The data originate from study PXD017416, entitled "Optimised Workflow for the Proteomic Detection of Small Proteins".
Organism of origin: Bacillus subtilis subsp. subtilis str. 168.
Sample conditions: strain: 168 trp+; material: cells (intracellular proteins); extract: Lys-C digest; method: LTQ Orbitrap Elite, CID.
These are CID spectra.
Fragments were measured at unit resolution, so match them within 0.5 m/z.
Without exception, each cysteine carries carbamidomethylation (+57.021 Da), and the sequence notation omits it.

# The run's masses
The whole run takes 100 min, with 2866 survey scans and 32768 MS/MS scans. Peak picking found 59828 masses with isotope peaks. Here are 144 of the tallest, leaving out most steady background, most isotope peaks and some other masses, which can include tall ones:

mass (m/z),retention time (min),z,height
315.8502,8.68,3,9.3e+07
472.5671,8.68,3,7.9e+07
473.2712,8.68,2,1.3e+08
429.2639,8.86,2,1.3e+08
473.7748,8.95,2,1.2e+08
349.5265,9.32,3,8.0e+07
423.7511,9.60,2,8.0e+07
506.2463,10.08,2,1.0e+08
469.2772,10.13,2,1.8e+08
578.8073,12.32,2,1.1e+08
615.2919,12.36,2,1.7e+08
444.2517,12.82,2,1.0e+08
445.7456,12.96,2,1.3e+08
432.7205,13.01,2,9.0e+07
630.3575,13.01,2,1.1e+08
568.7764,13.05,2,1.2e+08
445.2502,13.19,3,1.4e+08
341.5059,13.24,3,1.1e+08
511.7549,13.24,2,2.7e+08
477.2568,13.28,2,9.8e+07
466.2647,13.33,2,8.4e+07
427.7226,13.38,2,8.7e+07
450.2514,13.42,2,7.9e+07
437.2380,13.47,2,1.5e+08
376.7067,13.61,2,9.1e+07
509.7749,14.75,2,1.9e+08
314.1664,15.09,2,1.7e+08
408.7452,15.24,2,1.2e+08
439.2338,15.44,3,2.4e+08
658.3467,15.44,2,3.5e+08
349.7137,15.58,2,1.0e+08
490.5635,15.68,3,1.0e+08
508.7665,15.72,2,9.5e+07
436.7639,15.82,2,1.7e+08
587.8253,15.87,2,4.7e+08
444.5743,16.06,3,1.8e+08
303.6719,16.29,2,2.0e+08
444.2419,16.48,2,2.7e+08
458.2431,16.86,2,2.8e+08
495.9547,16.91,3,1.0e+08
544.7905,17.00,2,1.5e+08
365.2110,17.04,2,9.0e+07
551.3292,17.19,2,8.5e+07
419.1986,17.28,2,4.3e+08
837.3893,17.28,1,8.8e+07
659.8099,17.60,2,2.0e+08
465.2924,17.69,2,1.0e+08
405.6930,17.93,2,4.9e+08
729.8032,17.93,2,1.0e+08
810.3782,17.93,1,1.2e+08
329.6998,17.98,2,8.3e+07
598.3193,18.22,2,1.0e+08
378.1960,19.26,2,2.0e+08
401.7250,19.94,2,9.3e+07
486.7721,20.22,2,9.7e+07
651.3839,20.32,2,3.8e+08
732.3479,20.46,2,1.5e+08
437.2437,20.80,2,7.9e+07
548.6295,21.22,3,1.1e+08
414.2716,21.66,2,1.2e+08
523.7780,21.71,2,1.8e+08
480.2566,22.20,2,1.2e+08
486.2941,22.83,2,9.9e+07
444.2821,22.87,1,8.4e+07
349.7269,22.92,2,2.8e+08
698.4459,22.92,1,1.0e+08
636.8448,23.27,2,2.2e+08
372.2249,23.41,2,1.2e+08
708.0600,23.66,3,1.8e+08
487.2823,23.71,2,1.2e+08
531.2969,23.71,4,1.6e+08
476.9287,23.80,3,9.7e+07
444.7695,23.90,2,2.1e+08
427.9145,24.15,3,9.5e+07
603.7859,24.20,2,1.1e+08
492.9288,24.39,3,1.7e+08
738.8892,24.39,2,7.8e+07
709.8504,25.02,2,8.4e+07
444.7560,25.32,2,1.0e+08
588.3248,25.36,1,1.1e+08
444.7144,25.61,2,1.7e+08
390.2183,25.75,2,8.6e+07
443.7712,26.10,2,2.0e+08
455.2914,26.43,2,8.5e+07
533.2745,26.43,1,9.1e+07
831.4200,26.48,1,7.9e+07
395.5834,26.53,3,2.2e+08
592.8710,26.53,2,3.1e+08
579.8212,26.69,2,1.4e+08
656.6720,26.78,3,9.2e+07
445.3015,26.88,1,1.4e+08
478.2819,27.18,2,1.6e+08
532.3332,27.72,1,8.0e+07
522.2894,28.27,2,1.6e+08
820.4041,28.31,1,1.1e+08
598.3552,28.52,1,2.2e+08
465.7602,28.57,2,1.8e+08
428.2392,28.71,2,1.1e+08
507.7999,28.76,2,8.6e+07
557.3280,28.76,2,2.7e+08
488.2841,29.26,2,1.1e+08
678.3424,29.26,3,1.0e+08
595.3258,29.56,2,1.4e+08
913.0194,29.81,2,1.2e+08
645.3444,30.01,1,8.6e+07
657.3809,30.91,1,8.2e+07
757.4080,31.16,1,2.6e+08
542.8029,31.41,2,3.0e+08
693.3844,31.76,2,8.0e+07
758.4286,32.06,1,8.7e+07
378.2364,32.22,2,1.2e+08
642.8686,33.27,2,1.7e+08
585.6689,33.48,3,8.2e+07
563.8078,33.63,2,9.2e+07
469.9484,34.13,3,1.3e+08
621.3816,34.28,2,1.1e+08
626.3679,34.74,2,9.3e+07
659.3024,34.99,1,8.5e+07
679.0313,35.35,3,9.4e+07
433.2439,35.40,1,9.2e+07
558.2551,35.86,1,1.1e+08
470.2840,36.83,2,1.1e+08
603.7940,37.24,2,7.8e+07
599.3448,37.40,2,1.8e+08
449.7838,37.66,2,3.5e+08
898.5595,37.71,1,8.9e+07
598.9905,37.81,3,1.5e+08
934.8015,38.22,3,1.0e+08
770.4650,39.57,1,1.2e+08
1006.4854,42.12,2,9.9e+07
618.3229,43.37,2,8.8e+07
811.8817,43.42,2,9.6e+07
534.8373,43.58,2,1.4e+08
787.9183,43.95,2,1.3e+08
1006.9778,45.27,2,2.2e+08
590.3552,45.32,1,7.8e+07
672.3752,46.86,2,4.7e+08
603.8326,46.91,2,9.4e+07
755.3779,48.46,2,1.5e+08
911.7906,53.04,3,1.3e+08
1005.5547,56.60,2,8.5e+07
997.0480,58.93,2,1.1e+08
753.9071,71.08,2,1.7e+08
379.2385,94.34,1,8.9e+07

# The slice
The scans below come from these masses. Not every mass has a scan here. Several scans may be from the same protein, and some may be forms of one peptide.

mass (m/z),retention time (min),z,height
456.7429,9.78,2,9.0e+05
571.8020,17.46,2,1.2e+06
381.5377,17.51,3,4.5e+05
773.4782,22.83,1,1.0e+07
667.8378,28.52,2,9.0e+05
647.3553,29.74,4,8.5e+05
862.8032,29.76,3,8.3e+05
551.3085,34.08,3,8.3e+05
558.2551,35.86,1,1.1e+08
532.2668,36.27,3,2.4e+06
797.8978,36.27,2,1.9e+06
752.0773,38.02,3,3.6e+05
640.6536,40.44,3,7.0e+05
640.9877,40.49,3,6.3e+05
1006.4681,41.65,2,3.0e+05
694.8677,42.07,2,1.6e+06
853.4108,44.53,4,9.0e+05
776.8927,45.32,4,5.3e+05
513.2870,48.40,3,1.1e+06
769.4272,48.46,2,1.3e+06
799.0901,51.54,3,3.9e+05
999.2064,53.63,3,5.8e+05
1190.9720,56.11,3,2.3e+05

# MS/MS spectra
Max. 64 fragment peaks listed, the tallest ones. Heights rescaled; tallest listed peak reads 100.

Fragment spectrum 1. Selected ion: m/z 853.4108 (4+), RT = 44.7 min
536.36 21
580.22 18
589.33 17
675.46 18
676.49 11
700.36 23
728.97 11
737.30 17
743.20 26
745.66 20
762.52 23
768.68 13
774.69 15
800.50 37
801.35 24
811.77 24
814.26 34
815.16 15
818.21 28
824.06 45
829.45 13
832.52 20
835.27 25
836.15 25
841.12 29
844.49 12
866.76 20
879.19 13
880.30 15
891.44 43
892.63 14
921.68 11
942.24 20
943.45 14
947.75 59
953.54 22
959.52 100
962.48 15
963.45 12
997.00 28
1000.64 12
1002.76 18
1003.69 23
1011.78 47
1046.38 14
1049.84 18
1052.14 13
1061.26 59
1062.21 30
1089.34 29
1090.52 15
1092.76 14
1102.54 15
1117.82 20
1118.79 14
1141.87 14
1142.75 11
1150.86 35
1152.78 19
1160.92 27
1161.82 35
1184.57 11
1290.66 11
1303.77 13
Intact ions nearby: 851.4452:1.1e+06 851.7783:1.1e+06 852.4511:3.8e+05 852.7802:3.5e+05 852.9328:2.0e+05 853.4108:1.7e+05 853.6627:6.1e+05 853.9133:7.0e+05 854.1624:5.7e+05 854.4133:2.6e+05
Best match: REEFLSEAQSLVQHSRAEEGNAQYDLFEK
Chance of being right: 0.99
Ions assigned:
  536.36 y4
  589.33 b10^2+
  675.46 b5
  762.52 b6
  800.50 b21^3+
  814.26 y6
  815.16 y6 M+1
  824.06 b22^3+
  879.19 y15^2+
  891.44 b7
  892.63 b7 M+1
  947.75 y16^2+
  959.52 b25^3+
  962.48 b8
  963.45 b8 M+1
  1011.78 y17^2+
  1049.84 b18^2+
  1061.26 y18^2+
  1117.82 y19^2+
  1184.57 y10
  1290.66 b11

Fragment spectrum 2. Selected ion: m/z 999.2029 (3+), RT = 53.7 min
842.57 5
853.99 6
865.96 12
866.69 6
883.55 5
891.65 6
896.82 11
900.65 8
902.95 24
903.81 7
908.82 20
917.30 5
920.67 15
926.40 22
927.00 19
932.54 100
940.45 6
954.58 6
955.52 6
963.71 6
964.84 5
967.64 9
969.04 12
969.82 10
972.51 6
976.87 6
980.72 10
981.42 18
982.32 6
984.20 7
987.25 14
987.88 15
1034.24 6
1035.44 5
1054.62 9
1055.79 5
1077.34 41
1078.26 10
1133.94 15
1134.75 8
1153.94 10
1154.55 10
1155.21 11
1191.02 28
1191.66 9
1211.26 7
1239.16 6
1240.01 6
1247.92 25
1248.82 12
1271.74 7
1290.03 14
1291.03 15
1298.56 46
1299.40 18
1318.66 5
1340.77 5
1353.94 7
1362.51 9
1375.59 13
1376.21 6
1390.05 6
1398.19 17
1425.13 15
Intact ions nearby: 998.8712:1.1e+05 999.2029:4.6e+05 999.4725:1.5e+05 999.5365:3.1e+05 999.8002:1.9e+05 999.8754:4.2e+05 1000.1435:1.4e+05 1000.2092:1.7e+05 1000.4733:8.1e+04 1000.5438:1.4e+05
Best match: SIAQTNNLSEHYLEQ[+0.9840]LVSPLRNAGLVK
Chance of being right: 0.30
Also possible: SIAQTNN[+0.9840]LSEHYLEQLVSPLRNAGLVK, 0.20; SIAQTN[+0.9840]NLSEHYLEQLVSPLRNAGLVK, 0.15; SIAQTNNLSEHYLEQLVSPLRN[+0.9840]AGLVK, 0.10; none of these, 0.25
Ions assigned for the leading candidate:
  842.57 b8
  932.54 y25^3+
  967.64 y9
  1034.24 y18^2+
  1054.62 y10
  1055.79 y10 M+1
  1077.34 y19^2+
  1191.02 y21^2+
  1291.03 b23^2+
  1298.56 y23^2+
  1375.59 b25^2+
  1398.19 y25^2+
  1425.13 b26^2+

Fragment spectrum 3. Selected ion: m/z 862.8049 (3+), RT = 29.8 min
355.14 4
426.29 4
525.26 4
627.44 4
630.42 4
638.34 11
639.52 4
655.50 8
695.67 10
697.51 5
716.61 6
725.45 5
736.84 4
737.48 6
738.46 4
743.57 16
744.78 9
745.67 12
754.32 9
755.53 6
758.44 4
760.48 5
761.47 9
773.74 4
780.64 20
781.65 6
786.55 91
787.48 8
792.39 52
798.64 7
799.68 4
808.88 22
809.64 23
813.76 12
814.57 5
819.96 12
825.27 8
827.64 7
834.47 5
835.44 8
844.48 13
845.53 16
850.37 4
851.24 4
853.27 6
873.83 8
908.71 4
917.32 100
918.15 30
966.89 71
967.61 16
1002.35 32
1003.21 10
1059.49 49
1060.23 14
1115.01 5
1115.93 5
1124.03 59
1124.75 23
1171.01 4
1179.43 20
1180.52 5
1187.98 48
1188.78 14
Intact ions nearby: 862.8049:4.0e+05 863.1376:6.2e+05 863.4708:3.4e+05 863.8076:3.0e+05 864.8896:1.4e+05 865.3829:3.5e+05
Best match: LVQENAVSEGAVYIQTTRGVAPRK
Chance of being right: 0.99
Ions assigned:
  627.44 y6
  638.34 b6-NH3
  639.52 b6-NH3 M+1
  655.50 b6
  695.67 y12^2+
  754.32 b7
  780.64 y14^2+
  792.39 y22^3+ or b15-H2O^2+
  808.88 y15^2+
  825.27 y23^3+
  873.83 y16^2+
  917.32 y17^2+
  966.89 y18^2+
  967.61 y9-H2O
  1002.35 y19^2+
  1059.49 y20^2+
  1124.03 y21^2+
  1187.98 y22^2+

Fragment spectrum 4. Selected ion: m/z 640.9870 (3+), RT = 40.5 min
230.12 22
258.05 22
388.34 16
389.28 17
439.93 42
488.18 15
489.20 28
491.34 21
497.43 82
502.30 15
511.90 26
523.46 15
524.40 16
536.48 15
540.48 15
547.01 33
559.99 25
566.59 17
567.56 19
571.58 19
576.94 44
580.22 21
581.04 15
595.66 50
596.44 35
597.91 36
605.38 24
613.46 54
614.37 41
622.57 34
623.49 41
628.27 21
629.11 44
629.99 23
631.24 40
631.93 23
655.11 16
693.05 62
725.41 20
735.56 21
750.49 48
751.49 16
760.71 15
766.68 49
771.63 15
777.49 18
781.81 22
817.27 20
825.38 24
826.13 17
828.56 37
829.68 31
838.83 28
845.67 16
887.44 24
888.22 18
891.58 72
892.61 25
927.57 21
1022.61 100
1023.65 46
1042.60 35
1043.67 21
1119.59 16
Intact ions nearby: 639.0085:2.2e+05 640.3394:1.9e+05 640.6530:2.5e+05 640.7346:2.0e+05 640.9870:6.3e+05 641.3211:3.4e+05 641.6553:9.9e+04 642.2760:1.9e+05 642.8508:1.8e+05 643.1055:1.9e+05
Best match: ERDLVHQDVYEFLEK with an M+1 precursor
Chance of being right: 0.90
Ions assigned:
  389.28 y3
  439.93 b7^2+
  497.43 b8^2+
  536.48 y4
  547.01 b9^2+
  597.91 y14^3+
  613.46 b5
  628.27 b10^2+
  693.05 b11^2+
  750.49 b6
  751.49 b6 M+1
  760.71 y12^2+
  766.68 b12^2+
  828.56 y6
  927.57 y7
  1042.60 y8
  1043.67 y8 M+1

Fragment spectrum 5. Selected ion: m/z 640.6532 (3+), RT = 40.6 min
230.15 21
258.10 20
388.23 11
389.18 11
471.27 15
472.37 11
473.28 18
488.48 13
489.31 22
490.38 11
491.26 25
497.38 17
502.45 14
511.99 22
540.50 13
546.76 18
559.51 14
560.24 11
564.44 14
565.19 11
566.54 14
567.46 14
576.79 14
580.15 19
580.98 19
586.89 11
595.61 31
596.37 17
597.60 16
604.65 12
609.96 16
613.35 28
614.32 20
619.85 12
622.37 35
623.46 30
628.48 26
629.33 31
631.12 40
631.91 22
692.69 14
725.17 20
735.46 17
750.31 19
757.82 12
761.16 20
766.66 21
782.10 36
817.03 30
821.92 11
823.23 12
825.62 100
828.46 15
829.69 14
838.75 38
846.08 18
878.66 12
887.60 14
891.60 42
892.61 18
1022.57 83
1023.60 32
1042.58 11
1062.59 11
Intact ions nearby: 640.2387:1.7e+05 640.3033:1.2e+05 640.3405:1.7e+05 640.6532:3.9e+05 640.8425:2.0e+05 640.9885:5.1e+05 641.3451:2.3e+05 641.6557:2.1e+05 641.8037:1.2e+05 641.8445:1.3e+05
Best match: ERDLVHQDVYEFLEK
Chance of being right: 0.99
Ions assigned:
  546.76 b9^2+
  613.35 b5
  628.48 b10^2+
  750.31 b6
  766.66 b12^2+
  823.23 b13^2+
  828.46 y6
  1042.58 y8

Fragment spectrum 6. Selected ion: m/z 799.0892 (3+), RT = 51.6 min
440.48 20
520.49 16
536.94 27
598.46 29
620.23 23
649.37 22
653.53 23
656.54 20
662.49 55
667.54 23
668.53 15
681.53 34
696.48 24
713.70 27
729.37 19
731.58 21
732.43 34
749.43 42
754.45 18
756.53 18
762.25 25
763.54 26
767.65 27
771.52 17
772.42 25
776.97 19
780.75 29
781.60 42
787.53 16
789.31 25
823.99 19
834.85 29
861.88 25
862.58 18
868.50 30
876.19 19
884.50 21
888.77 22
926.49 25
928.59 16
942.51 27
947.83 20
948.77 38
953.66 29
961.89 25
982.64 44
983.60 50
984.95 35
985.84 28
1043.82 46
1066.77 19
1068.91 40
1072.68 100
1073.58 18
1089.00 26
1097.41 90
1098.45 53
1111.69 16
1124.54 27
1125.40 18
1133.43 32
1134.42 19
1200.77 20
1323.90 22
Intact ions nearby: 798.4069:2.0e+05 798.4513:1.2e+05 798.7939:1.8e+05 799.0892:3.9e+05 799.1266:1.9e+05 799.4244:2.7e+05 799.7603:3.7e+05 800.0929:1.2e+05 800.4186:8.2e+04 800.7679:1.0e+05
Best match: RLGIPEGTELEQPIIEFYYK
Chance of being right: 0.99
Ions assigned:
  440.48 b4
  520.49 b5-NH3
  536.94 y8^2+
  598.46 b11^2+
  620.23 y4
  649.37 b6-NH3
  653.53 b12-H2O^2+
  662.49 b12^2+
  749.43 y5
  767.65 b14^2+
  823.99 b15^2+
  862.58 y6
  888.77 b16^2+
  953.66 b9
  1043.82 b18^2+
  1066.77 b10
  1072.68 y8
  1073.58 y8 M+1
  1200.77 y9
  1323.90 b12

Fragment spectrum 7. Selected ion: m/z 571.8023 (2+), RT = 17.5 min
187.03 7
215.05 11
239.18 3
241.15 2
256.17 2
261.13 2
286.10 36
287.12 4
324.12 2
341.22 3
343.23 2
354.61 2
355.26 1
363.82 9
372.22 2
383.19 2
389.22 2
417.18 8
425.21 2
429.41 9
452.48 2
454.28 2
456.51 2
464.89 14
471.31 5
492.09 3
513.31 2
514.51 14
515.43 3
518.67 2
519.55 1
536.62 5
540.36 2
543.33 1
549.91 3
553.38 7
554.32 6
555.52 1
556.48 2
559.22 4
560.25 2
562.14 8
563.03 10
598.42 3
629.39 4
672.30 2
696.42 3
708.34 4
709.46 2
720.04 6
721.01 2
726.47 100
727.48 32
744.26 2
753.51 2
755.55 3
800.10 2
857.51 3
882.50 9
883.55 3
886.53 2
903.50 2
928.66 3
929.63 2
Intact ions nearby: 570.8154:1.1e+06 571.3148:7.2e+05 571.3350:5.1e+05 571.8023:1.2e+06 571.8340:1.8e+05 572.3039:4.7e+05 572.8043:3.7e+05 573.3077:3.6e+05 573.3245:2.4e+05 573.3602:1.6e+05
Best match: DVAMPGTPRAK
Chance of being right: 0.99
Ions assigned:
  187.03 a2
  215.05 b2
  286.10 b3
  363.82 y7^2+
  389.22 a4
  417.18 b4
  429.41 y8^2+
  464.89 y9^2+
  471.31 y4
  514.51 y10^2+
  553.38 b6-H2O
  563.03 precursor-H2O^2+
  629.39 y6
  708.34 y7-H2O
  726.47 y7
  727.48 y7 M+1
  857.51 y8
  928.66 y9
  929.63 y9 M+1

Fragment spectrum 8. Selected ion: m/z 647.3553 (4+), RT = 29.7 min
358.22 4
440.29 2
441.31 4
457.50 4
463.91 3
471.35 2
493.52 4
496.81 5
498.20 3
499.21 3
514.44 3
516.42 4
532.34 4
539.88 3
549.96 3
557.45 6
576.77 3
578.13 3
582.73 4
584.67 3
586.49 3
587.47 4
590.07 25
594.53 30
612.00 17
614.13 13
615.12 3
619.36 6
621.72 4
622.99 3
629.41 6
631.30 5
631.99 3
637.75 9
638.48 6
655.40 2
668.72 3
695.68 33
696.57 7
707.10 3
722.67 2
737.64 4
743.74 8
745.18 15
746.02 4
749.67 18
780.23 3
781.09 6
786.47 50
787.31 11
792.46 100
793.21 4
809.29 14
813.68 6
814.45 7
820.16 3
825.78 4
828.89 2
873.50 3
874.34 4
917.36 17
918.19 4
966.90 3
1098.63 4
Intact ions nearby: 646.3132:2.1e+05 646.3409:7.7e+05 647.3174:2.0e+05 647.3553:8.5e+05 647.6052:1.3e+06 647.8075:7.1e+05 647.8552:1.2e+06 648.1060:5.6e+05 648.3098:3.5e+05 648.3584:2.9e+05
The same neutral mass as scan 3, at another charge and at about the same time. The peaks in common include that scan's b6, y12^2+, y15^2+, y16^2+ and y17^2+.
Best match: LVQENAVSEGAVYIQTTRGVAPRK
Chance of being right: 0.99
Ions assigned:
  471.35 y4
  612.00 y17^3+
  614.13 y11^2+
  655.40 b6
  695.68 y12^2+
  743.74 y21-H2O^3+ or y21-NH3^3+
  745.18 y13^2+
  749.67 y21^3+
  786.47 y22-H2O^3+ or y22-NH3^3+
  792.46 y22^3+ or b15-H2O^2+
  809.29 y15^2+
  873.50 y16^2+
  917.36 y17^2+
  1098.63 b11

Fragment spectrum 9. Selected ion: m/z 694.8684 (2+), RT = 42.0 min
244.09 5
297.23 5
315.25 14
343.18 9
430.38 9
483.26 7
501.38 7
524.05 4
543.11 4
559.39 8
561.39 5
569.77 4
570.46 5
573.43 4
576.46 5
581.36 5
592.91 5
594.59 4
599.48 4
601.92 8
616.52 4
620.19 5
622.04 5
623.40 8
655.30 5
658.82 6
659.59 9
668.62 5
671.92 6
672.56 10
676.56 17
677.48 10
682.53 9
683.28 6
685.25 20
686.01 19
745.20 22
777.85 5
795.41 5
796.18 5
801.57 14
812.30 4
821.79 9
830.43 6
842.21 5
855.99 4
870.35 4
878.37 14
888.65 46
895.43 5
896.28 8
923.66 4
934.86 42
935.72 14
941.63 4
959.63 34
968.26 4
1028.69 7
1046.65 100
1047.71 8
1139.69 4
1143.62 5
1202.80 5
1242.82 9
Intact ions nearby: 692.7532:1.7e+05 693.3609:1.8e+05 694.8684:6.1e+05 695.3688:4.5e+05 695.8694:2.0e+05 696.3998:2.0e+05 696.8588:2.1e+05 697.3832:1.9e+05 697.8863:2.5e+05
Best match: GEGVSASELEALVK
Chance of being right: 0.99
Ions assigned:
  244.09 b3
  315.25 a4
  343.18 b4
  430.38 y4
  483.26 b6-H2O
  501.38 b6
  524.05 y10^2+
  559.39 y5
  570.46 b7-H2O
  573.43 y11^2+
  601.92 y12^2+
  672.56 y6
  801.57 y7
  830.43 b9
  888.65 y8
  959.63 y9
  1028.69 y10-H2O
  1046.65 y10
  1047.71 y10 M+1
  1143.62 b12
  1202.80 y12
  1242.82 b13

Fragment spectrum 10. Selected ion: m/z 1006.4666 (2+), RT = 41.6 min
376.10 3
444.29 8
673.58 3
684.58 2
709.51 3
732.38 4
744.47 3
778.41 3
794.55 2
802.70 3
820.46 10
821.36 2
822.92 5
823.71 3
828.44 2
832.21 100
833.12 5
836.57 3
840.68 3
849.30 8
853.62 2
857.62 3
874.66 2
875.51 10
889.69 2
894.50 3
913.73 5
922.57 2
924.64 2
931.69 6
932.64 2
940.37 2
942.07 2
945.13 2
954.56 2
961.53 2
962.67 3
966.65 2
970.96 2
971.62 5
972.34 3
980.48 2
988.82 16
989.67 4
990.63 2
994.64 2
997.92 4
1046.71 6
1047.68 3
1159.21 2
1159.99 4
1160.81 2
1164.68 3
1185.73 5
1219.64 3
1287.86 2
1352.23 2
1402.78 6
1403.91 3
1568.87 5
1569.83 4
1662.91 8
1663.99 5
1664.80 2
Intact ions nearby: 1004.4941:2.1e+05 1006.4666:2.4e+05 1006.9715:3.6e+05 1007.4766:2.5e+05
Best match: WYPYDQLDEETQPTVK
Chance of being right: 0.99
Ions assigned:
  444.29 y4
  673.58 y6
  802.70 y7
  832.21 y14^2+
  836.57 b6-NH3
  853.62 b6
  931.69 y8
  932.64 y8 M+1
  966.65 b7
  1046.71 y9
  1047.68 y9 M+1
  1287.86 y11
  1402.78 y12
  1403.91 y12 M+1
  1568.87 b12
  1569.83 b12 M+1
  1662.91 y14
  1663.99 y14 M+1

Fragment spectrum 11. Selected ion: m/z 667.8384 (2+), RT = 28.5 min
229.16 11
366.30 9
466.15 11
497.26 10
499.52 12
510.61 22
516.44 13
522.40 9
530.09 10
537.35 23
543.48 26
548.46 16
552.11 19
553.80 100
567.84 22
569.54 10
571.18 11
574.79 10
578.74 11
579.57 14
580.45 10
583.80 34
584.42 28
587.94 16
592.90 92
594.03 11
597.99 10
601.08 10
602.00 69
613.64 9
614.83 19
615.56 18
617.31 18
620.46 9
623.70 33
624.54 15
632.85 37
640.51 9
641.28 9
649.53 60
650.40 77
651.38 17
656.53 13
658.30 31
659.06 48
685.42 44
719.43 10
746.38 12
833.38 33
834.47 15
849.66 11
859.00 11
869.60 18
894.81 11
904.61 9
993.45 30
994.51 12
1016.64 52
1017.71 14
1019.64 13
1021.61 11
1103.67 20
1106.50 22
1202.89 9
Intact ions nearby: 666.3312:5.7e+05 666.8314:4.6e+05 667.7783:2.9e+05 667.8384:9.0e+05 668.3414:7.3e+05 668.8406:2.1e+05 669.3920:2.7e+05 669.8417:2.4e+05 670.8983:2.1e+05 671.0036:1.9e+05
Best match: AELNRTPSFSVN
Chance of being right: 0.99
Ions assigned:
  584.42 b5
  602.00 b11^2+
  650.40 y6
  651.38 y6 M+1
  659.06 precursor-H2O^2+
  685.42 b6
  869.60 b8
  1016.64 b9
  1017.71 b9 M+1
  1021.61 y9
  1103.67 b10

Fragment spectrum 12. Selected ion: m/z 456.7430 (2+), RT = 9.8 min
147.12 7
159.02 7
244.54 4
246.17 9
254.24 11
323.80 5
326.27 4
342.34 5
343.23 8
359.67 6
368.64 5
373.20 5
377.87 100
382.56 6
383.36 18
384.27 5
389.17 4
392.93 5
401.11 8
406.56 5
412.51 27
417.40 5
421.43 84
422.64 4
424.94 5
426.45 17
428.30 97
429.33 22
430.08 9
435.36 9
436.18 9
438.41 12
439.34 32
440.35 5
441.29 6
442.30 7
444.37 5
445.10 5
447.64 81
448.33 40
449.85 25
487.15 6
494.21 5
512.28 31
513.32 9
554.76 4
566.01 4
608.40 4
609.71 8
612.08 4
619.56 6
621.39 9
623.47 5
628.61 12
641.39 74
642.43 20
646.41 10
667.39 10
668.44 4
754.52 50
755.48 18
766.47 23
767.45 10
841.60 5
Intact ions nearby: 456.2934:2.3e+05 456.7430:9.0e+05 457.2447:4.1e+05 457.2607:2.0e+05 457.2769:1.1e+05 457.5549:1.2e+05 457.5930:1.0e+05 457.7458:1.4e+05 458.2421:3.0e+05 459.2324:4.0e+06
Best match: ASLEEHVK
Chance of being right: 0.99
Ions assigned:
  147.12 y1
  246.17 y2
  254.24 b3-H2O
  377.87 y6^2+
  383.36 y3
  384.27 y3 M+1
  421.43 y7^2+
  447.64 precursor-H2O^2+
  512.28 y4
  513.32 y4 M+1
  623.47 y5-H2O
  641.39 y5
  642.43 y5 M+1
  667.39 b6
  668.44 b6 M+1
  754.52 y6
  755.48 y6 M+1
  766.47 b7
  767.45 b7 M+1
  841.60 y7

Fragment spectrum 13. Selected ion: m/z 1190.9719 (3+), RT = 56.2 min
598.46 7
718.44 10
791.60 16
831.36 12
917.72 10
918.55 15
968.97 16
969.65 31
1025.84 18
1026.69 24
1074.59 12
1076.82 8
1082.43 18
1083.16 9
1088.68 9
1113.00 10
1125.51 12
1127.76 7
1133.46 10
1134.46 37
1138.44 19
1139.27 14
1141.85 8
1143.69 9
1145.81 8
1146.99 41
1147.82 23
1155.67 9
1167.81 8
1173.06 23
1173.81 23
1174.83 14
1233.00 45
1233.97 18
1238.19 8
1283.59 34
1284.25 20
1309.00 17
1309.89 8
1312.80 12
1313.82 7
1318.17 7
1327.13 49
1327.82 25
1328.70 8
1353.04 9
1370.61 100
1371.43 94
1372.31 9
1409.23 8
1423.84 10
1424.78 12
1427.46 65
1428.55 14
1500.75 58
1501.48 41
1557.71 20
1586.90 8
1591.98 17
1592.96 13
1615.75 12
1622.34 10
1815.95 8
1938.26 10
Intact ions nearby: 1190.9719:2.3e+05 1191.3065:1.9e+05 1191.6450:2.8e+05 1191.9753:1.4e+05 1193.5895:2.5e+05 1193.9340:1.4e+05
Best match: QAEEIFISSTTAEIIPVVTLDGQ[+0.9840]SIGSGKPGPVTK
Chance of being right: 0.75
Also possible: none of these, 0.25
Ions assigned:
  598.46 y6
  718.44 b6
  831.36 b7
  918.55 b8
  969.65 y20^2+
  1082.43 y22^2+
  1127.76 y12
  1146.99 y23^2+
  1173.81 y24-H2O^2+
  1233.00 y25^2+
  1283.59 y26^2+
  1318.17 y27-H2O^2+
  1327.13 y27^2+
  1370.61 y28^2+
  1427.46 y29^2+
  1500.75 y30^2+
  1557.71 y31^2+
  1615.75 b15-H2O
  1622.34 y32^2+
  1938.26 y20

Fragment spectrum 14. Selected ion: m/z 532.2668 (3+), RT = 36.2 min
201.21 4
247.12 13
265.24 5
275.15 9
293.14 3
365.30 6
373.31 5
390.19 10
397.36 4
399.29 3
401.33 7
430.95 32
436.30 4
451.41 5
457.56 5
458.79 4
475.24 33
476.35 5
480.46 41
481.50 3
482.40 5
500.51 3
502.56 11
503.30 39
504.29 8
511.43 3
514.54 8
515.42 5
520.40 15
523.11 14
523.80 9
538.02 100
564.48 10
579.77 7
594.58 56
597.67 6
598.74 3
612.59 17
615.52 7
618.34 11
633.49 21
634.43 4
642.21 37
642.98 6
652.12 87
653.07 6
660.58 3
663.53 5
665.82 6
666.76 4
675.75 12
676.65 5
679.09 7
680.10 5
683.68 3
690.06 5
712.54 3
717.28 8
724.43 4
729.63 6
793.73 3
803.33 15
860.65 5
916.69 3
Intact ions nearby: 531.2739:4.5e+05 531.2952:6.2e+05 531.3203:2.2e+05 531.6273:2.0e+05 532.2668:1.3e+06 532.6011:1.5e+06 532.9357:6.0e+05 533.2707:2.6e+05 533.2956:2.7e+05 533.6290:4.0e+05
Best match: EYDIDVMNLQRAK
Chance of being right: 0.99
Ions assigned:
  275.15 b2-H2O
  293.14 b2
  365.30 y6^2+
  390.19 b3-H2O
  430.95 y7^2+
  480.46 y8^2+
  502.56 y4
  503.30 b4-H2O
  504.29 b4-H2O M+1
  538.02 y9^2+
  594.58 y10^2+
  615.52 y5
  618.34 b5-H2O
  652.12 y11^2+

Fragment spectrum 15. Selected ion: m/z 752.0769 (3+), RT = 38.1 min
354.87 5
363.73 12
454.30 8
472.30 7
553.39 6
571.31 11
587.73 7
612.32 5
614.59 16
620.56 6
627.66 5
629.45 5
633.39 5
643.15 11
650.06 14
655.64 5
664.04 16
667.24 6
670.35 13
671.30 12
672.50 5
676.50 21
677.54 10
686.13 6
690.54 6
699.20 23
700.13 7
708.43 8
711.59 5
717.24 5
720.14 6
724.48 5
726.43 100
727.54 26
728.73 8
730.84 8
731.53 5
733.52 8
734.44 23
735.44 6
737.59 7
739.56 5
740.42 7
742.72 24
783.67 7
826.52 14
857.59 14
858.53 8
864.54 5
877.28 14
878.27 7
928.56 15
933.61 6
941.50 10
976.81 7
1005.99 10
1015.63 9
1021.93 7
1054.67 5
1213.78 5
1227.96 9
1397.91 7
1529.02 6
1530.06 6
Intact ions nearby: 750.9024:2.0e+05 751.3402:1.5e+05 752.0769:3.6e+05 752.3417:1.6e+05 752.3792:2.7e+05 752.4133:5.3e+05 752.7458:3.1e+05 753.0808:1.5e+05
Compared with scan 7, this peptide measures about 1111.62 Da heavier. The peaks in common include scan 7's y6, y7, y7^2+, y8 and y9. Moved by the same mass: scan 7's b3 to 1397.91 (b13 here), b4 to 1529.02 (b14 here).
Best match: VISSDRVLELDVAMPGTPRAK
Chance of being right: 0.90
Ions assigned:
  363.73 y7^2+
  454.30 y4-NH3
  612.32 y6-NH3
  614.59 b11^2+
  629.45 y6
  664.04 b12^2+
  690.54 b13-H2O^2+
  708.43 y7-H2O
  726.43 y7
  727.54 y7 M+1
  739.56 b7-H2O
  857.59 y8
  858.53 y8 M+1
  877.28 y16^2+
  928.56 y9
  1021.93 y19^2+
  1054.67 b20^2+
  1227.96 b11
  1397.91 b13
  1529.02 b14
  1530.06 b14 M+1

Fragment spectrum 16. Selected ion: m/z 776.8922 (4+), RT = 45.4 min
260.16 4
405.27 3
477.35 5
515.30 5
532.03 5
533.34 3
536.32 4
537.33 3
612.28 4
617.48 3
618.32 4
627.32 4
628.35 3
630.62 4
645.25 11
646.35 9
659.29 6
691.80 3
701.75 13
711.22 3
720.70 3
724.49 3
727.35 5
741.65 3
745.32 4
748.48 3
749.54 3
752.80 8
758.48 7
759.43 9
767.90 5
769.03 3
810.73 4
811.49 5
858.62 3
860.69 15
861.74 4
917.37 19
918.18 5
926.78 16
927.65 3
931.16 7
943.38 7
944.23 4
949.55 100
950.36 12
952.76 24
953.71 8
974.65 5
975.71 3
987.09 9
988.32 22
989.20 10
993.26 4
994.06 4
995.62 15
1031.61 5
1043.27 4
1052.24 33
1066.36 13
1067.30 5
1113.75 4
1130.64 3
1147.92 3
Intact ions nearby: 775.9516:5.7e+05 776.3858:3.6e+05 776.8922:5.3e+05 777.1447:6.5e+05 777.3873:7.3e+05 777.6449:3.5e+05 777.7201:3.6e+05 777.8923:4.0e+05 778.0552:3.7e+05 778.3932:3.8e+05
Best match: KPEQEQAYGVAAITDEDLRWLRCDIK
Chance of being right: 0.99
Ions assigned:
  260.16 y2
  612.28 b5
  752.80 y11^2+
  811.49 b7
  860.69 y13^2+
  917.37 y14^2+
  949.55 b24^3+
  952.76 y15^2+
  974.65 b8
  975.71 b8 M+1
  987.09 b25^3+ or y25-H2O^3+
  988.32 y16^2+
  1031.61 b9
  1066.36 y18^2+
  1130.64 b10

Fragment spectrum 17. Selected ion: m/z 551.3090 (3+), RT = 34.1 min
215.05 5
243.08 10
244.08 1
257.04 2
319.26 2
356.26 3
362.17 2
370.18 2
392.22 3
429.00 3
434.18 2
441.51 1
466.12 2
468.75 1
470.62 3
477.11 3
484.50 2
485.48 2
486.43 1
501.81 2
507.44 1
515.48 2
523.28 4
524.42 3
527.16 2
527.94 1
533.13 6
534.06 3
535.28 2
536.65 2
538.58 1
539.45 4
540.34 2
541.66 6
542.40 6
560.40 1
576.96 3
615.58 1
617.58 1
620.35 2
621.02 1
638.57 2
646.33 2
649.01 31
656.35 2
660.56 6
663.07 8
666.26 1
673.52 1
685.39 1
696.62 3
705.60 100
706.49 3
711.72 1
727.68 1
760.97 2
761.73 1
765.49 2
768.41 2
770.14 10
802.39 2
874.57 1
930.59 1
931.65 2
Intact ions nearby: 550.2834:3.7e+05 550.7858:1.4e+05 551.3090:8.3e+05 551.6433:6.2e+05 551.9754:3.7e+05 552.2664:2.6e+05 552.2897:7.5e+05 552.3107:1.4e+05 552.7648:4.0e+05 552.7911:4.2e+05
Best match: LELGSVGDIIHRGGTK
Chance of being right: 0.99
Ions assigned:
  215.05 a2
  243.08 b2
  356.26 b3
  576.96 y11^2+
  649.01 y13^2+
  656.35 b7
  705.60 y14^2+
  770.14 y15^2+

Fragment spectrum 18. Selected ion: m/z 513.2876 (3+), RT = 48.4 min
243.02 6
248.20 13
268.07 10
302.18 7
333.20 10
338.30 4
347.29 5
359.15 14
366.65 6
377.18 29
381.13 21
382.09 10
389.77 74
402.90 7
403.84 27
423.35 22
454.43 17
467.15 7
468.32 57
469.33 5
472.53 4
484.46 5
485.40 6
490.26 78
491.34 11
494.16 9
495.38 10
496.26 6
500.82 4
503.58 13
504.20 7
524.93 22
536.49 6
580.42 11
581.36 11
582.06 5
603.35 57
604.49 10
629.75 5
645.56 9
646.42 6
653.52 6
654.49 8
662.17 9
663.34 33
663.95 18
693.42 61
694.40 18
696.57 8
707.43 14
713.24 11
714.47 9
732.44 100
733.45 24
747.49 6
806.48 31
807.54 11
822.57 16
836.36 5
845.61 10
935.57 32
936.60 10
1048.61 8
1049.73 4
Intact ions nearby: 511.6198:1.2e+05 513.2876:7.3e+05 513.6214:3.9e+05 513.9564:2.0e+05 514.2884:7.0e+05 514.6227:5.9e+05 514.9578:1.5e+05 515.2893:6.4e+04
Best match: LVDHDIIEILETK
Chance of being right: 0.99
Ions assigned:
  248.20 y2
  302.18 y5^2+
  338.30 b6-H2O^2+
  347.29 b6^2+
  359.15 y3-H2O
  366.65 y6^2+
  377.18 y3
  403.84 b7^2+
  423.35 y7^2+
  468.32 b8^2+
  490.26 y4
  491.34 y4 M+1
  524.93 b9^2+
  580.42 b5
  603.35 y5
  604.49 y5 M+1
  654.49 y11-H2O^2+
  663.34 y11^2+
  693.42 b6
  694.40 b6 M+1
  696.57 b12^2+
  713.24 y12^2+
  732.44 y6
  733.45 y6 M+1
  806.48 b7
  807.54 b7 M+1
  845.61 y7
  935.57 b8
  936.60 b8 M+1
  1048.61 b9
  1049.73 b9 M+1

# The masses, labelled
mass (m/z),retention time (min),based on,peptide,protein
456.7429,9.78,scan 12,ASLEEHVK,ahpF
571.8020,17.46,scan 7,DVAMPGTPRAK,ohrA
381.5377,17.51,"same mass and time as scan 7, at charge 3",DVAMPGTPRAK,ohrA
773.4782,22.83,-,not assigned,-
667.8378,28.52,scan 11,AELNRTPSFSVN,ahpF
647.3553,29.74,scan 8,LVQENAVSEGAVYIQTTRGVAPRK,dat
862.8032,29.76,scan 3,LVQENAVSEGAVYIQTTRGVAPRK,dat
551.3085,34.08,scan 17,LELGSVGDIIHRGGTK,pfkA
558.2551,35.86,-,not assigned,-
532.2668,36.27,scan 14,EYDIDVMNLQRAK,ahpF
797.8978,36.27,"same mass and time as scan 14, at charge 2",EYDIDVMNLQRAK,ahpF
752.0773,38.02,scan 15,VISSDRVLELDVAMPGTPRAK,ohrA
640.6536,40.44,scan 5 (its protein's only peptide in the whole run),ERDLVHQDVYEFLEK,est (rests on one peptide)
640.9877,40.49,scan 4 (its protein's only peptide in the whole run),ERDLVHQDVYEFLEK with an M+1 precursor,est (rests on one peptide)
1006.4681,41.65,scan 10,WYPYDQLDEETQPTVK,rpoE
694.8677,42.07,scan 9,GEGVSASELEALVK,ohrA
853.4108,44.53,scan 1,REEFLSEAQSLVQHSRAEEGNAQYDLFEK,ycnE
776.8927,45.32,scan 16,KPEQEQAYGVAAITDEDLRWLRCDIK,dat
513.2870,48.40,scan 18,LVDHDIIEILETK,pfkA
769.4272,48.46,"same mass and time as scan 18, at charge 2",LVDHDIIEILETK,pfkA
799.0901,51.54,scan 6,RLGIPEGTELEQPIIEFYYK,purC
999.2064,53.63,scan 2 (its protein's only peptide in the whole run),SIAQTNNLSEHYLEQ[+0.9840]LVSPLRNAGLVK (only a guess),"cymR, if the peptide is right (rests on one peptide)"
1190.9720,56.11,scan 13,QAEEIFISSTTAEIIPVVTLDGQ[+0.9840]SIGSGKPGPVTK (uncertain),"dat, if the peptide is right"

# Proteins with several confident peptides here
- Scans 3, 8 and 16: 2 peptides of D-alanine aminotransferase (dat, O07597). These scans cover residues 76-99 and 119-144 of its 282 residues. Scan 13 may belong here too.
- Scans 7, 9 and 15: 3 peptides of Organic hydroperoxide resistance protein OhrA (ohrA, O34762). These scans cover residues 20-40 and 104-117 of its 141 residues.
- Scans 11, 12 and 14: 3 peptides of NADH dehydrogenase (ahpF, P42974). These scans cover residues 56-67 and 267-287 of its 509 residues.
- Scans 17 and 18: 2 peptides of ATP-dependent 6-phosphofructokinase (pfkA, O34529). These scans cover residues 52-67 and 291-303 of its 319 residues.